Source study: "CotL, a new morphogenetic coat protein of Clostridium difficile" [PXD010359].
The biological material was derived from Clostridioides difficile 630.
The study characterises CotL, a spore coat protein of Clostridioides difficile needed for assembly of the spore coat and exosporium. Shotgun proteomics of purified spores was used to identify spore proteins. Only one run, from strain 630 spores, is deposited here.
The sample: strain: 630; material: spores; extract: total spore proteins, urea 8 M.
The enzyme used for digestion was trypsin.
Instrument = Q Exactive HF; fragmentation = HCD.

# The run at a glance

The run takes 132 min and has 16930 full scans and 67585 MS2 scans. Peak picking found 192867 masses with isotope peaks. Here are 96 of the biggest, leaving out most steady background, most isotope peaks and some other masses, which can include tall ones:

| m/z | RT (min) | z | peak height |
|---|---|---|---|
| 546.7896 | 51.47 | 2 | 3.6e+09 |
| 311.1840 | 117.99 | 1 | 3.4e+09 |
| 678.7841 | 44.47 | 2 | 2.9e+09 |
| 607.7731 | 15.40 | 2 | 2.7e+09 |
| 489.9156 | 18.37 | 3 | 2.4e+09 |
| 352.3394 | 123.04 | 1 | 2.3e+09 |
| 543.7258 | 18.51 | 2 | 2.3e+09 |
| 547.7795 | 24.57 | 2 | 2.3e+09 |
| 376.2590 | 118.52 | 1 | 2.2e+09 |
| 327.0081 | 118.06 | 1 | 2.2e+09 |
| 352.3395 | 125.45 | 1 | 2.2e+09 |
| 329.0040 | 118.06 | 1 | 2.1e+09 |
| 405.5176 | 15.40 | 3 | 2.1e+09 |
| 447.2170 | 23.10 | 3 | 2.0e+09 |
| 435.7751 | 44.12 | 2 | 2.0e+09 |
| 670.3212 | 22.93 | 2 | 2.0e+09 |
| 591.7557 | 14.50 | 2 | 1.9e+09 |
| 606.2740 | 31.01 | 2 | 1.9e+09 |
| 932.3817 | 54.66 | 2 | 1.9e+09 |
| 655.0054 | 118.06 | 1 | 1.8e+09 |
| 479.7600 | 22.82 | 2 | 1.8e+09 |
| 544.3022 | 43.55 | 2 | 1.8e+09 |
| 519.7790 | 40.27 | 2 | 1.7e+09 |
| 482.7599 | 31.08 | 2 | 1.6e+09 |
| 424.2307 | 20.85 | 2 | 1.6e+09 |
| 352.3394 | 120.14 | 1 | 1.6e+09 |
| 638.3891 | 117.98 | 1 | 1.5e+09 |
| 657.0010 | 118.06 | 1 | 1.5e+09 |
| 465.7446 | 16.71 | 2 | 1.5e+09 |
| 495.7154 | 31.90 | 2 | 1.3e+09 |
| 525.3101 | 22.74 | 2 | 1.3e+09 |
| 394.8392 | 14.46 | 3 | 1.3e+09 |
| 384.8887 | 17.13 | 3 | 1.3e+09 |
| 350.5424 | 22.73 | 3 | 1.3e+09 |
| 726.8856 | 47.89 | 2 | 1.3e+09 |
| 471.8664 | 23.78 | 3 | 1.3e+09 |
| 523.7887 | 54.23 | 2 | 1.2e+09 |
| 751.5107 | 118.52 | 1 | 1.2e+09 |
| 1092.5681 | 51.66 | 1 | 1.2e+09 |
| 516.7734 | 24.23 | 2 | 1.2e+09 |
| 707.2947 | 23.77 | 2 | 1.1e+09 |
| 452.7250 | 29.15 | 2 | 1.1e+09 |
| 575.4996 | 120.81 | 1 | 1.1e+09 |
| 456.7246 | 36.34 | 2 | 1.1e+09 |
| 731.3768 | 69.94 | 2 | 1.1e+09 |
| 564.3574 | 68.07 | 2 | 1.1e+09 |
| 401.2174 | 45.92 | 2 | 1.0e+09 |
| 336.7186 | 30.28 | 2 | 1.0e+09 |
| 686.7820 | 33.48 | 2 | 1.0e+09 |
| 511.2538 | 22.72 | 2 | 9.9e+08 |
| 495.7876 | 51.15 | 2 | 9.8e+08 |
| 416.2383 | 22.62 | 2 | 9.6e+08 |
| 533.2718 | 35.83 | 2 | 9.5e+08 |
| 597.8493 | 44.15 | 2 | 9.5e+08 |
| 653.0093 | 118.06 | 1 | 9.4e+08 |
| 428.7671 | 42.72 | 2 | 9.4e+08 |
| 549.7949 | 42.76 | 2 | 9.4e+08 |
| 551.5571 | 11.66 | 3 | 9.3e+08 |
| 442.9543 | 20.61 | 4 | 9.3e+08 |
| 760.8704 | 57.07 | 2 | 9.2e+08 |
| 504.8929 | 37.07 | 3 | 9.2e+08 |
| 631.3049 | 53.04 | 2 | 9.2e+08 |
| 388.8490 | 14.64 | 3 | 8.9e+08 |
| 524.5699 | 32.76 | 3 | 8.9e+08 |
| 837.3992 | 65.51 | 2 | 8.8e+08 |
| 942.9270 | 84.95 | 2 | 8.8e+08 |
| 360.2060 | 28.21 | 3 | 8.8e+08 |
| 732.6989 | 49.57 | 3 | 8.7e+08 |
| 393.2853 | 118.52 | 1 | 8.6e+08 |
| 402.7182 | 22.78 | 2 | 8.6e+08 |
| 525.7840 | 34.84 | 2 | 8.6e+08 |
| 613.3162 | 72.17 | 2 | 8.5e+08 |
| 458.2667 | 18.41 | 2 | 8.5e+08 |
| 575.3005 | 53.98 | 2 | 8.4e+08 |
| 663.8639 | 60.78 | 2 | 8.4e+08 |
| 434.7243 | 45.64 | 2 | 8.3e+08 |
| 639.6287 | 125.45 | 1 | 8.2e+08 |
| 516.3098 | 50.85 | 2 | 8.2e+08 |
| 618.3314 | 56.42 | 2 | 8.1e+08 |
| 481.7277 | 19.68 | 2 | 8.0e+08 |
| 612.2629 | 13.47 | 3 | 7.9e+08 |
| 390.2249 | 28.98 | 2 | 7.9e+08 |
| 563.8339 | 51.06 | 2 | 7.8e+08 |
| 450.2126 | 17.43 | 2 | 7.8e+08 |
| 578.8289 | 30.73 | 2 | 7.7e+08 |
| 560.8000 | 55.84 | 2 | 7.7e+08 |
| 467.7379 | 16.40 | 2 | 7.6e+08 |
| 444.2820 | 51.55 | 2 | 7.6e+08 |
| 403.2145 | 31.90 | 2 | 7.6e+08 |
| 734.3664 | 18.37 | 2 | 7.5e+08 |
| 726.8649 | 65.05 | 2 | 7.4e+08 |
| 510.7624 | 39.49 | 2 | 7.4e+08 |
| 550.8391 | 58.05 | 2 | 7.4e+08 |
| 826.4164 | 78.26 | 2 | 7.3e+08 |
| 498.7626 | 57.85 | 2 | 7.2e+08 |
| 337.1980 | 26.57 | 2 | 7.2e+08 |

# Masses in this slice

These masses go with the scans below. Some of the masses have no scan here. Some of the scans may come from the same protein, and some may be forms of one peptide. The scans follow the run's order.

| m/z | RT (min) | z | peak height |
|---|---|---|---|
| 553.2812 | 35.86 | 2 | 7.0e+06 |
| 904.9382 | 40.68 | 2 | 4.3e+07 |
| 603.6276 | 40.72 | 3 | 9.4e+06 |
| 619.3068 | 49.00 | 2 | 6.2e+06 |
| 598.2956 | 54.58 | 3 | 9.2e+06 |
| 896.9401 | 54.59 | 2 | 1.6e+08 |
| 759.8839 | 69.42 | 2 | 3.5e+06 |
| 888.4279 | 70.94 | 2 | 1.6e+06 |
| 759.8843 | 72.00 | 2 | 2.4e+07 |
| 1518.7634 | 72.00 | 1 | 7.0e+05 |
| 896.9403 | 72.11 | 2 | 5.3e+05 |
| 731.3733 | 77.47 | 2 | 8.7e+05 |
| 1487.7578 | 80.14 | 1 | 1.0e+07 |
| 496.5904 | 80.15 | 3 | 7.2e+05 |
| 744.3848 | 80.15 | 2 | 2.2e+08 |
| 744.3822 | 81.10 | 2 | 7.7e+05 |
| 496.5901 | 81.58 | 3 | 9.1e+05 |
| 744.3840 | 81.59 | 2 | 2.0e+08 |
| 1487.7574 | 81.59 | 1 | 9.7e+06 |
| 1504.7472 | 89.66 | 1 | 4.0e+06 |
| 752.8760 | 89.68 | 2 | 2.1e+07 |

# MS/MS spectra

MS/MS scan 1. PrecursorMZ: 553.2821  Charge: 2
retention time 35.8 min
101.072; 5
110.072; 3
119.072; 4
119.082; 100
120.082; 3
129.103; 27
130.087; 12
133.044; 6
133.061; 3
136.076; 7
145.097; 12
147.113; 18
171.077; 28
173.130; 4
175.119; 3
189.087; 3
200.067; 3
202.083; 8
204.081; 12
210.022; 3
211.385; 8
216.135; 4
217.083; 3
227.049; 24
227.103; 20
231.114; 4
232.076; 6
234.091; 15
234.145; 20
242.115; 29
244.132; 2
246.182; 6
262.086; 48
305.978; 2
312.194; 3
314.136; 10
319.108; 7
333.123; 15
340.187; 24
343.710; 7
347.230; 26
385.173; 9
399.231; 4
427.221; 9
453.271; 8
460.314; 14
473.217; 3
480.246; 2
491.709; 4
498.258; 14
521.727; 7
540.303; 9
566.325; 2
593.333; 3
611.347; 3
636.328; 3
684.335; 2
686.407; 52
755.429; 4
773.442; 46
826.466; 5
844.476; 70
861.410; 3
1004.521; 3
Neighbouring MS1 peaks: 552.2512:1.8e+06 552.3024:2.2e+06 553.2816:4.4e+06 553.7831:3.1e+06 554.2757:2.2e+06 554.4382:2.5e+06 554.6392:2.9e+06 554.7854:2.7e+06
Peptide matches:
  TC(+57.02)ASPEILSK: 99%
Protein: Aminotransferase (CD630_36640, Q181R8)
Fragment matches:
147.113 → y1 +K
234.145 → y2 +S
347.230 → y3 +L
460.314 → y4 +I
686.407 → y6 +PE
343.710 → y6 2+
773.442 → y7 +S
844.476 → y8 +A
262.086 → b2 +TC(+57.02)
333.123 → b3 +A
129.103 → y1-H2O
130.087 → y1-NH3
216.135 → y2-H2O
755.429 → y7-H2O
826.466 → y8-H2O
234.091 → a2
204.081 → internal C(+57.02)A-CO
227.103 → internal PE
232.076 → internal C(+57.02)A
314.136 → internal SPE
319.108 → internal C(+57.02)AS
340.187 → internal PEI
385.173 → internal ASPE
427.221 → internal SPEI
453.271 → internal PEIL
540.303 → internal PEILS
133.044 → imm. C(cam)

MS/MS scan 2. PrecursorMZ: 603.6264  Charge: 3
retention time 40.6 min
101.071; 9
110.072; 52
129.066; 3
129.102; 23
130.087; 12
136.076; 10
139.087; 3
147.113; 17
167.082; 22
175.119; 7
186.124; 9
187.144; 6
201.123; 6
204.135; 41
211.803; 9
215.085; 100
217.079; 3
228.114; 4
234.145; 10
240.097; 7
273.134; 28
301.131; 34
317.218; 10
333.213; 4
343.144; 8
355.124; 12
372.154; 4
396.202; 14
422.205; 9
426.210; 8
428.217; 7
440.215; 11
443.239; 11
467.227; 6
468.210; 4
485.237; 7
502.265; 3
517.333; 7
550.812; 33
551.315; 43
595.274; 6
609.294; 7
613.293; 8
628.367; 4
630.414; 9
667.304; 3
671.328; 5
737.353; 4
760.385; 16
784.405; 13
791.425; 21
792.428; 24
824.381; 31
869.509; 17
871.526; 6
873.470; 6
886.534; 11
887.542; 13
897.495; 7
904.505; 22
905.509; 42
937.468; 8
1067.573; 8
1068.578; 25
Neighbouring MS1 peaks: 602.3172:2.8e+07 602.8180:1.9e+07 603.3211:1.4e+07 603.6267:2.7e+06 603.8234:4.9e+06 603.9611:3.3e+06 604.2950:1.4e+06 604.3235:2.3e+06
Peptide matches:
  QGADLQASTISQM(+15.99)EVSK: 99%
Protein: Aminotransferase (CD630_36640, Q181R8)
Fragment matches:
147.113 → y1 +K
234.145 → y2 +S
333.213 → y3 +V
609.294 → y5 +M(+15.99)E
737.353 → y6 +Q
824.381 → y7 +S
937.468 → y8 +I
372.154 → b4
485.237 → b5 +L
613.293 → b6 +Q
129.102 → y1-H2O
130.087 → y1-NH3
760.385 → y7-CH4SO
873.470 → y8-CH4SO
240.097 → b3-NH3
355.124 → b4-NH3
467.227 → b5-H2O
468.210 → b5-NH3
667.304 → b7-NH3
101.071 → a1

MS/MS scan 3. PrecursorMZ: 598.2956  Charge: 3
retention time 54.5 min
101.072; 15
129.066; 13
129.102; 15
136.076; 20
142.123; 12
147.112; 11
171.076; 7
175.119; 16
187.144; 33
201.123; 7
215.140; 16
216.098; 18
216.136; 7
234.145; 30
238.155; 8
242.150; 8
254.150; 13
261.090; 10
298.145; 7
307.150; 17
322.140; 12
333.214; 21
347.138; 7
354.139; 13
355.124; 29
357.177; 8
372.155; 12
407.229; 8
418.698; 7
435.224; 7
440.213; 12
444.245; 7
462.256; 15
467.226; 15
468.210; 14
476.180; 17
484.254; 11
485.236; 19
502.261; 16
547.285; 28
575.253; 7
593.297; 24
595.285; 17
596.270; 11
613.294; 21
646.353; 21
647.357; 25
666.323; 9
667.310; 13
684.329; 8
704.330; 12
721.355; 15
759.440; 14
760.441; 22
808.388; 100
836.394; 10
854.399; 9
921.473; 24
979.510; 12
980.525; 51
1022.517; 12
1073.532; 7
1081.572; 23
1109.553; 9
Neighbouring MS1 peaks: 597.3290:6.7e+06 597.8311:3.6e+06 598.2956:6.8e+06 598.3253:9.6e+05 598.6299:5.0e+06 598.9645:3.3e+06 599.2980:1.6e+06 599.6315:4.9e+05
Relative to scan 2, the neutral mass is about 15.99 Da lighter. Recurring here: scan 2's b4, b5, b6, y1, y2 and y3. Moved by the same mass: scan 2's y5 to 593.297, y6 to 721.355, y7 to 808.388, y8 to 921.473.
Peptide matches:
  QGADLQASTISQMEVSK: 99%
Protein: Aminotransferase (CD630_36640, Q181R8)
Fragment matches:
147.112 → y1 +K
234.145 → y2 +S
333.214 → y3 +V
462.256 → y4 +E
593.297 → y5 +M
721.355 → y6 +Q
808.388 → y7 +S
921.473 → y8 +I
1022.517 → y9 +T
1109.553 → y10 +S
372.155 → b4
485.236 → b5 +L
613.294 → b6 +Q
684.329 → b7 +A
129.102 → y1-H2O
216.136 → y2-H2O
444.245 → y4-H2O
704.330 → y6-NH3
354.139 → b4-H2O
355.124 → b4-NH3
467.226 → b5-H2O
468.210 → b5-NH3
595.285 → b6-H2O
596.270 → b6-NH3
666.323 → b7-H2O
667.310 → b7-NH3
854.399 → b9-H2O
101.072 → a1
129.066 → internal GA
201.123 → internal IS
216.098 → internal SQ
242.150 → internal LQ
261.090 → internal ME
347.138 → internal SQM
357.177 → internal DLQ
476.180 → internal SQME
Looks chimeric with: ITGYLVGTVDR [z=2] - y1 175.119, b2 215.140, b4 435.224, y5 547.285, y6 646.353, y7 759.440

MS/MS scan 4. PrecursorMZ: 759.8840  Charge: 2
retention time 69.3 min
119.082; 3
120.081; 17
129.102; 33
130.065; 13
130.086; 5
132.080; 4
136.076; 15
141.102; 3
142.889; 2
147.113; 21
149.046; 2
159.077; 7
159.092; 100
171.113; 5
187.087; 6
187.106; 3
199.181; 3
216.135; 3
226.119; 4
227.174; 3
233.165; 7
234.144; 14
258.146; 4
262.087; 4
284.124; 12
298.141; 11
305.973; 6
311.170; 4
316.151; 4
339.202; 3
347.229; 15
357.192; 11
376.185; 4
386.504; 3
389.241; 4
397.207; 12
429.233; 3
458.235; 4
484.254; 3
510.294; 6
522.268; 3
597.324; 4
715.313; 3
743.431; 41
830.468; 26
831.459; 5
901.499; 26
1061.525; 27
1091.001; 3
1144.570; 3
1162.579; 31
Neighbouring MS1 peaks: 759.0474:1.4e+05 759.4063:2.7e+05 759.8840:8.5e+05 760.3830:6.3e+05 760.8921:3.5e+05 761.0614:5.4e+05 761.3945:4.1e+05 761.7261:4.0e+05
Relative to scan 1, the neutral mass is about 413.20 Da heavier. The peaks in common include that scan's y1, y2 and y3.
Peptide matches:
  LGWTC(+57.02)ASPE(+57.02)ILSK: 70%
Protein: Aminotransferase (CD630_36640, Q181R8), if the peptide is right
Fragment matches:
147.113 → y1 +K
234.144 → y2 +S
347.229 → y3 +L
743.431 → y6 +PE(+57.02)I
830.468 → y7 +S
901.499 → y8 +A
1061.525 → y9 +C(+57.02)
1162.579 → y10 +T
171.113 → b2 +LG
357.192 → b3 +W
458.235 → b4 +T
129.102 → y1-H2O
130.086 → y1-NH3
216.135 → y2-H2O
522.268 → y9-H2O 2+
1144.570 → y10-H2O
159.077 → internal AS
199.181 → internal IL-CO
227.174 → internal IL
262.087 → internal TC(+57.02)
284.124 → internal PE(+57.02)
397.207 → internal PE(+57.02)I
510.294 → internal PE(+57.02)IL
597.324 → internal PE(+57.02)ILS
159.092 → imm. W

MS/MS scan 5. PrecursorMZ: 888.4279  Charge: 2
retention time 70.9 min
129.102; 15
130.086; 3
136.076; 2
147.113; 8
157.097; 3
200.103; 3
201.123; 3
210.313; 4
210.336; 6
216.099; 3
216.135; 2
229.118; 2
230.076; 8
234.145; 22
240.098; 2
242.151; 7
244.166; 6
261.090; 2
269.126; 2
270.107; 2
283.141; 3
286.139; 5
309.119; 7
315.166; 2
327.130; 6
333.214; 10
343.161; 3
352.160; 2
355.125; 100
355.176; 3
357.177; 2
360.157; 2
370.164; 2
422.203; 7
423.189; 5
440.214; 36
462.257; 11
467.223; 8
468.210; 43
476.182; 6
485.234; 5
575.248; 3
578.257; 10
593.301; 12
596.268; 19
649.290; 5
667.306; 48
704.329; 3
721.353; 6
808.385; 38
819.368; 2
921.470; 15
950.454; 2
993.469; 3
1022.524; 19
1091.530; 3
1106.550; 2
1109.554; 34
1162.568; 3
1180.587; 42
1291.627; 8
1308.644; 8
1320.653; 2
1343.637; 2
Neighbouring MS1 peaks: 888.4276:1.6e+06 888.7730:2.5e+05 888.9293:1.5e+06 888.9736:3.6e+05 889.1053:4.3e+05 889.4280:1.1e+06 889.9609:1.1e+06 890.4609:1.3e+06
Compared with scan 3, this peptide measures about 17.02 Da lighter. Shared peaks include that scan's y3, y4, y5, y6, y7, y8, y9 and y10. Shifted by that mass: scan 3's b4 to 355.125, b5 to 468.210, b6 to 596.268, b7 to 667.306.
Peptide matches:
  (-17.03)-QGADLQASTISQMEVSK: 99%
Protein: Aminotransferase (CD630_36640, Q181R8)
Fragment matches:
147.113 → y1 +K
234.145 → y2 +S
333.214 → y3 +V
462.257 → y4 +E
593.301 → y5 +M
721.353 → y6 +Q
808.385 → y7 +S
921.470 → y8 +I
1022.524 → y9 +T
1109.554 → y10 +S
1180.587 → y11 +A
1308.644 → y12 +Q
240.098 → b3 +(-17.03)-QGA
355.125 → b4 +D
468.210 → b5 +L
596.268 → b6 +Q
667.306 → b7 +A
129.102 → y1-H2O
130.086 → y1-NH3
216.135 → y2-H2O
704.329 → y6-NH3
1162.568 → y11-H2O
1291.627 → y12-NH3
578.257 → b6-H2O
649.290 → b7-H2O
950.454 → b10-H2O
327.130 → a4
440.214 → a5
200.103 → internal QA
201.123 → internal IS
216.099 → internal SQ
229.118 → internal DL
242.151 → internal LQ
261.090 → internal ME
357.177 → internal DLQ
360.157 → internal MEV
476.182 → internal SQME

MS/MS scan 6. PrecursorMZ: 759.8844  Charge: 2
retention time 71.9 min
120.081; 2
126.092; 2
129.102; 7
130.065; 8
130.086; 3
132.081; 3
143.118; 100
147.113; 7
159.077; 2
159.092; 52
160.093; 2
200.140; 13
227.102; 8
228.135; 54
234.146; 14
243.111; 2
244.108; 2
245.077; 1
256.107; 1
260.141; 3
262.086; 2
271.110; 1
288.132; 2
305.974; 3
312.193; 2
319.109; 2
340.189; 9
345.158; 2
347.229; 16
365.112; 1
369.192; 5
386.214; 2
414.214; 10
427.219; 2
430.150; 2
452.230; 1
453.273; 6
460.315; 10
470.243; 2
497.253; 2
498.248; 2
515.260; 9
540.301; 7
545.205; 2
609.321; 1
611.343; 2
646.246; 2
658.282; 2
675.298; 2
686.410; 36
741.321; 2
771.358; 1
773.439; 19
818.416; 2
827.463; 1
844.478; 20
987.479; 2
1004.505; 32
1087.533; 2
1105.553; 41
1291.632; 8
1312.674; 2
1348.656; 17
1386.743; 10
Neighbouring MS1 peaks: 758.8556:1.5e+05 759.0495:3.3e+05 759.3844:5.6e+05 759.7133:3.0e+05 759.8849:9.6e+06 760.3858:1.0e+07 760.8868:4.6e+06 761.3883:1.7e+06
Relative to scan 1, this peptide measures about 413.20 Da heavier. Shared peaks include scan 1's y1, y2, y3, y4, y6, y7 and y8. Shifted by that mass: scan 1's b2 to 675.298 (b5 here).
Peptide matches:
  (+57.02)-LGWTC(+57.02)ASPEILSK: 85%
Protein: Aminotransferase (CD630_36640, Q181R8)
Fragment matches:
147.113 → y1 +K
234.146 → y2 +S
347.229 → y3 +L
460.315 → y4 +I
686.410 → y6 +PE
773.439 → y7 +S
844.478 → y8 +A
1004.505 → y9 +C(+57.02)
1105.553 → y10 +T
1291.632 → y11 +W
1348.656 → y12 +G
228.135 → b2 +(+57.02)-LG
414.214 → b3 +W
515.260 → b4 +T
675.298 → b5 +C(+57.02)
129.102 → y1-H2O
130.086 → y1-NH3
987.479 → y9-NH3
1087.533 → y10-H2O
497.253 → b4-H2O
143.118 → a1
200.140 → a2
386.214 → a3
159.077 → internal AS
227.102 → internal PE
244.108 → internal GW
260.141 → internal WT-CO
262.086 → internal TC(+57.02)
288.132 → internal WT
319.109 → internal C(+57.02)AS
340.189 → internal PEI
345.158 → internal GWT
427.219 → internal SPEI
453.273 → internal PEIL
540.301 → internal PEILS
159.092 → imm. W
160.093 → imm. W iso1

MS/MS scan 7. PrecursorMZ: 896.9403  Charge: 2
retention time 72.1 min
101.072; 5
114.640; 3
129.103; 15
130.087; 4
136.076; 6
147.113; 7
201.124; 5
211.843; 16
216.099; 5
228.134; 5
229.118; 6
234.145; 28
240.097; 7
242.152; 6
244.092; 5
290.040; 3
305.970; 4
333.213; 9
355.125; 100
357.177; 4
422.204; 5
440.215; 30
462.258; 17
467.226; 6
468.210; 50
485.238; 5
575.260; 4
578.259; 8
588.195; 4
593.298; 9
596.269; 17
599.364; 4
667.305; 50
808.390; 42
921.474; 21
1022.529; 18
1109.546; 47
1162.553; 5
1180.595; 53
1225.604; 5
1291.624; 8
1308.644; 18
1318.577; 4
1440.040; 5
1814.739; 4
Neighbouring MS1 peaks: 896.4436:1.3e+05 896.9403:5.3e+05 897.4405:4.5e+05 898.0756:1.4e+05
Same neutral mass as scan 3, at another charge, but 18 min later. Recurring here: that scan's y2, y3, y4, y5, y7, y8, y9 and y10.
Peptide matches:
  QGADLQASTISQMEVSK: 99%
Protein: Aminotransferase (CD630_36640, Q181R8)
Fragment matches:
147.113 → y1 +K
234.145 → y2 +S
333.213 → y3 +V
462.258 → y4 +E
593.298 → y5 +M
808.390 → y7 +SQ
921.474 → y8 +I
1022.529 → y9 +T
1109.546 → y10 +S
1180.595 → y11 +A
1308.644 → y12 +Q
485.238 → b5
129.103 → y1-H2O
130.087 → y1-NH3
1291.624 → y12-NH3
240.097 → b3-NH3
355.125 → b4-NH3
467.226 → b5-H2O
468.210 → b5-NH3
596.269 → b6-NH3
667.305 → b7-NH3
101.072 → a1
201.124 → internal IS
216.099 → internal SQ
229.118 → internal DL
242.152 → internal LQ
244.092 → internal GAD
357.177 → internal DLQ

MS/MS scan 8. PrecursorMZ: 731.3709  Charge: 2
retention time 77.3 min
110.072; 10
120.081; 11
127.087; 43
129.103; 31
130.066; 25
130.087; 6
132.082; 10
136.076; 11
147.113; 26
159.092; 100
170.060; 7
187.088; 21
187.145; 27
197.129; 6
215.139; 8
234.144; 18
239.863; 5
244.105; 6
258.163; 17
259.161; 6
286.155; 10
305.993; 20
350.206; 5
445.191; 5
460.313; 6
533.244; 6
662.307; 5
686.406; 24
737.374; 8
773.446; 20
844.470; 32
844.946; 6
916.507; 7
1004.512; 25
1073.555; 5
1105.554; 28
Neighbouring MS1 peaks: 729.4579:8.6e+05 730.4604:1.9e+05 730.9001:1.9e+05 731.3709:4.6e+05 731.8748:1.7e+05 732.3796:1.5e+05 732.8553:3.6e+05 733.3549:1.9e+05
Compared with scan 6, this peptide measures about 57.03 Da lighter. The peaks in common include that scan's y1, y2, y4, y6, y7, y8, y9 and y10.
Peptide matches:
  LGWTC(+57.02)ASPEILSK: 99%
Protein: Aminotransferase (CD630_36640, Q181R8)
Fragment matches:
147.113 → y1 +K
234.144 → y2 +S
460.313 → y4 +IL
686.406 → y6 +PE
773.446 → y7 +S
844.470 → y8 +A
1004.512 → y9 +C(+57.02)
1105.554 → y10 +T
129.103 → y1-H2O
130.087 → y1-NH3
159.092 → imm. W

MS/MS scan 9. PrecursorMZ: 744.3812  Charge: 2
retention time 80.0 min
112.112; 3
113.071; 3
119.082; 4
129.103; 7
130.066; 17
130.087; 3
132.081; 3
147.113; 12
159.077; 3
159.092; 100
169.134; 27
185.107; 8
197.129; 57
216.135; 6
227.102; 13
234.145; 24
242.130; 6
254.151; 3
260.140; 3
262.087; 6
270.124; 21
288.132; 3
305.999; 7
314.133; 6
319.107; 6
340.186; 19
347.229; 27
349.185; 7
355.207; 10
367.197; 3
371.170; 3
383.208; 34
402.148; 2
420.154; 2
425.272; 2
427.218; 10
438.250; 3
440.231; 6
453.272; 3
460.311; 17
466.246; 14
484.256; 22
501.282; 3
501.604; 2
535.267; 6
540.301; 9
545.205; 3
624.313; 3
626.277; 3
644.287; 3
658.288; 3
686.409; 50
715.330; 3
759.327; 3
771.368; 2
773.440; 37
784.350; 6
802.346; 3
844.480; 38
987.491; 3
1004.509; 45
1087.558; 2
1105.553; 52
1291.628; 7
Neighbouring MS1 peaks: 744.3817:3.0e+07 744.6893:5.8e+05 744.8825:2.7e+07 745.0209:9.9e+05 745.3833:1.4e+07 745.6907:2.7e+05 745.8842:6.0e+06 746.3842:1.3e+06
Relative to scan 8, this peptide measures about 26.02 Da heavier. The peaks in common include scan 8's y1, y2, y4, y6, y7, y8, y9 and y10.
Peptide matches:
  (+26.02)-LGWTC(+57.02)ASPEILSK: 85%
Protein: Aminotransferase (CD630_36640, Q181R8)
Fragment matches:
147.113 → y1 +K
234.145 → y2 +S
347.229 → y3 +L
460.311 → y4 +I
686.409 → y6 +PE
773.440 → y7 +S
844.480 → y8 +A
1004.509 → y9 +C(+57.02)
1105.553 → y10 +T
1291.628 → y11 +W
197.129 → b2 +(+26.02)-LG
383.208 → b3 +W
484.256 → b4 +T
644.287 → b5 +C(+57.02)
715.330 → b6 +A
129.103 → y1-H2O
130.087 → y1-NH3
216.135 → y2-H2O
987.491 → y9-NH3
466.246 → b4-H2O
626.277 → b5-H2O
784.350 → b7-H2O
112.112 → a1
169.134 → a2
159.077 → internal AS
227.102 → internal PE
260.140 → internal WT-CO
262.087 → internal TC(+57.02)
270.124 → internal WT-H2O
288.132 → internal WT
314.133 → internal SPE
319.107 → internal C(+57.02)AS
340.186 → internal PEI
420.154 → internal TC(+57.02)AS
427.218 → internal SPEI
453.272 → internal PEIL
540.301 → internal PEILS
159.092 → imm. W

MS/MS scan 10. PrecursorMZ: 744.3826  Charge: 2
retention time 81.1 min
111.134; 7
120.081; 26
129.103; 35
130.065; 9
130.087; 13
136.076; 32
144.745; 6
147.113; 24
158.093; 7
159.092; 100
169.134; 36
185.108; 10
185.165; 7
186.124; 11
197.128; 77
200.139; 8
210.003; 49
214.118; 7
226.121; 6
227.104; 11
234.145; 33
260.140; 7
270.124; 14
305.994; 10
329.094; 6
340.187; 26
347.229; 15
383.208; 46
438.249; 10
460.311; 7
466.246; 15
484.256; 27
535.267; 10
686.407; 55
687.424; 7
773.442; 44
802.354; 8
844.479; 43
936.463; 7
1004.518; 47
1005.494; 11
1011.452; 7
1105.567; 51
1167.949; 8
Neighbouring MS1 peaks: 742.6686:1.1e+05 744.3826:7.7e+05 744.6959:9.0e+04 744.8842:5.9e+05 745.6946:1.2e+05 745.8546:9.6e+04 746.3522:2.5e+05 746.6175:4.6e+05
Same precursor as scan 9. Shared peaks include that scan's y2, y3, y4, y6, y7, y8, y9 and y10.
Peptide matches:
  (+26.02)-LGWTC(+57.02)ASPEILSK: 90%
Protein: Aminotransferase (CD630_36640, Q181R8)
Fragment matches:
147.113 → y1 +K
234.145 → y2 +S
347.229 → y3 +L
460.311 → y4 +I
686.407 → y6 +PE
773.442 → y7 +S
844.479 → y8 +A
1004.518 → y9 +C(+57.02)
1105.567 → y10 +T
197.128 → b2 +(+26.02)-LG
383.208 → b3 +W
484.256 → b4 +T
802.354 → b7 +C(+57.02)AS
129.103 → y1-H2O
130.087 → y1-NH3
466.246 → b4-H2O
169.134 → a2
227.104 → internal PE
340.187 → internal PEI
159.092 → imm. W

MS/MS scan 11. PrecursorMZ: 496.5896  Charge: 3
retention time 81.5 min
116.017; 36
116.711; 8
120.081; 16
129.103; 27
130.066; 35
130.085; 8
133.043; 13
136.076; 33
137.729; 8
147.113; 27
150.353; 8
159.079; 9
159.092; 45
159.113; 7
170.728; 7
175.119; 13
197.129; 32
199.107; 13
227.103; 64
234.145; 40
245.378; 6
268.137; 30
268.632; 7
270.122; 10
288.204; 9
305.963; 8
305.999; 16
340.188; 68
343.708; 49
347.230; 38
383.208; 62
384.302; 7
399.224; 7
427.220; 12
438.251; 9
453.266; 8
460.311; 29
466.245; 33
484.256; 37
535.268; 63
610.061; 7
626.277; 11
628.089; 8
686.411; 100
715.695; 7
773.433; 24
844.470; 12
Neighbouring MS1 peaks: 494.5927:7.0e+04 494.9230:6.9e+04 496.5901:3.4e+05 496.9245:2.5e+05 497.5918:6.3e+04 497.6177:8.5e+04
Same neutral mass as scan 9, at another charge. Shared peaks include scan 9's b4, y1, y2, y3, y4, y6, y7 and y8.
Peptide matches:
  (+26.02)-LGWTC(+57.02)ASPEILSK: 90%
Protein: Aminotransferase (CD630_36640, Q181R8)
Fragment matches:
147.113 → y1 +K
234.145 → y2 +S
347.230 → y3 +L
460.311 → y4 +I
686.411 → y6 +PE
343.708 → y6 2+
773.433 → y7 +S
844.470 → y8 +A
197.129 → b2 +(+26.02)-LG
383.208 → b3 +W
484.256 → b4 +T
129.103 → y1-H2O
130.085 → y1-NH3
466.245 → b4-H2O
626.277 → b5-H2O
199.107 → internal PE-CO
227.103 → internal PE
340.188 → internal PEI
427.220 → internal SPEI
133.043 → imm. C(cam)
159.092 → imm. W

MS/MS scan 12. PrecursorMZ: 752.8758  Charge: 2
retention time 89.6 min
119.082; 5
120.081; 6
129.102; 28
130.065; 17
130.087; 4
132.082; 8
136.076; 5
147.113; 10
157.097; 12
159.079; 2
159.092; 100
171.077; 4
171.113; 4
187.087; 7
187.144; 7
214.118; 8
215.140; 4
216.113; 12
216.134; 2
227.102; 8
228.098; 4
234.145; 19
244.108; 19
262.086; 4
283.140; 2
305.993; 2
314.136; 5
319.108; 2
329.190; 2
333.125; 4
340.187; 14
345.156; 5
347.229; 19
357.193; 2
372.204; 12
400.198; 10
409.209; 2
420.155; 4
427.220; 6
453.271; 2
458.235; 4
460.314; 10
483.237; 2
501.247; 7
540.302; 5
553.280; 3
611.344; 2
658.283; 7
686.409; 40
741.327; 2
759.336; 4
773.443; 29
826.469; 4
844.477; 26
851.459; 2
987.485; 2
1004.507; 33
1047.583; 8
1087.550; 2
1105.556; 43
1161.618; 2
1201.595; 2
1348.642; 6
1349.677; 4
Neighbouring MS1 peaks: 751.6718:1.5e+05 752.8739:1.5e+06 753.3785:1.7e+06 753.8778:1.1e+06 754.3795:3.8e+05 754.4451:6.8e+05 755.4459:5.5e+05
Against scan 6, the neutral mass is about 14.02 Da lighter. Recurring here: scan 6's y2, y3, y4, y6, y7, y8, y9 and y10. Moved by the same mass: scan 6's b2 to 214.118, b3 to 400.198, b4 to 501.247.
Peptide matches:
  (+43.01)-LGWTC(+57.02)ASPEILSK: 85%
Protein: Aminotransferase (CD630_36640, Q181R8)
Fragment matches:
147.113 → y1 +K
234.145 → y2 +S
347.229 → y3 +L
460.314 → y4 +I
686.409 → y6 +PE
773.443 → y7 +S
844.477 → y8 +A
1004.507 → y9 +C(+57.02)
1105.556 → y10 +T
553.280 → y10 2+
157.097 → b1 +(+43.01)-L
214.118 → b2 +G
400.198 → b3 +W
501.247 → b4 +T
130.087 → y1-NH3
216.134 → y2-H2O
826.469 → y8-H2O
987.485 → y9-NH3
1087.550 → y10-H2O
483.237 → b4-H2O
129.102 → a1
372.204 → a3
216.113 → internal GW-CO
227.102 → internal PE
244.108 → internal GW
262.086 → internal TC(+57.02)
314.136 → internal SPE
319.108 → internal C(+57.02)AS
333.125 → internal TC(+57.02)A
340.187 → internal PEI
345.156 → internal GWT
420.155 → internal TC(+57.02)AS
427.220 → internal SPEI
453.271 → internal PEIL
540.302 → internal PEILS
159.092 → imm. W

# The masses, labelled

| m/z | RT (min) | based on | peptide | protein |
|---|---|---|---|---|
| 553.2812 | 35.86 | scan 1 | TC(+57.02)ASPEILSK | Aminotransferase (Q181R8) |
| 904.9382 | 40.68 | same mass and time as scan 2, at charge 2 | QGADLQASTISQM(+15.99)EVSK | Aminotransferase (Q181R8) |
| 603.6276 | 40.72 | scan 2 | QGADLQASTISQM(+15.99)EVSK | Aminotransferase (Q181R8) |
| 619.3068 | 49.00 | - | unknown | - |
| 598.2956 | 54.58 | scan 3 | QGADLQASTISQMEVSK | Aminotransferase (Q181R8) |
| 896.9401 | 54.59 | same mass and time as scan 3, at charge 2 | QGADLQASTISQMEVSK | Aminotransferase (Q181R8) |
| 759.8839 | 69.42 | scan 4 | LGWTC(+57.02)ASPE(+57.02)ILSK (uncertain) | Aminotransferase (Q181R8), if the peptide is right |
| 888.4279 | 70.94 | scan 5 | (-17.03)-QGADLQASTISQMEVSK | Aminotransferase (Q181R8) |
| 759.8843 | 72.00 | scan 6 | (+57.02)-LGWTC(+57.02)ASPEILSK | Aminotransferase (Q181R8) |
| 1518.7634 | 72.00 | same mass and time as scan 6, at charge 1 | (+57.02)-LGWTC(+57.02)ASPEILSK | Aminotransferase (Q181R8) |
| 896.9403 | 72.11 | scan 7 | QGADLQASTISQMEVSK | Aminotransferase (Q181R8) |
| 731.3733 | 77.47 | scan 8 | LGWTC(+57.02)ASPEILSK | Aminotransferase (Q181R8) |
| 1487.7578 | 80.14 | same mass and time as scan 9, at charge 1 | (+26.02)-LGWTC(+57.02)ASPEILSK | Aminotransferase (Q181R8) |
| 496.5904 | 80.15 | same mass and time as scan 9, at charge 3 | (+26.02)-LGWTC(+57.02)ASPEILSK | Aminotransferase (Q181R8) |
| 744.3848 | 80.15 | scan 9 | (+26.02)-LGWTC(+57.02)ASPEILSK | Aminotransferase (Q181R8) |
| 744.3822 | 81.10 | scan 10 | (+26.02)-LGWTC(+57.02)ASPEILSK | Aminotransferase (Q181R8) |
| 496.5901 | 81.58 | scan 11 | (+26.02)-LGWTC(+57.02)ASPEILSK | Aminotransferase (Q181R8) |
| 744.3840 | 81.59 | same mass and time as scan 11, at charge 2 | (+26.02)-LGWTC(+57.02)ASPEILSK | Aminotransferase (Q181R8) |
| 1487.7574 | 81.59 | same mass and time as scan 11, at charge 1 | (+26.02)-LGWTC(+57.02)ASPEILSK | Aminotransferase (Q181R8) |
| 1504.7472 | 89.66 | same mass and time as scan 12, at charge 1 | (+43.01)-LGWTC(+57.02)ASPEILSK | Aminotransferase (Q181R8) |
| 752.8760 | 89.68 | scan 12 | (+43.01)-LGWTC(+57.02)ASPEILSK | Aminotransferase (Q181R8) |

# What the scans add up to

- Scans 1, 2, 3, 5, 6, 7, 8, 9, 10, 11 and 12: 3 peptides of Aminotransferase (CD630_36640, Q181R8). These scans cover residues 245-257 and 263-279 of its 398 residues. Scan 4 may belong here too.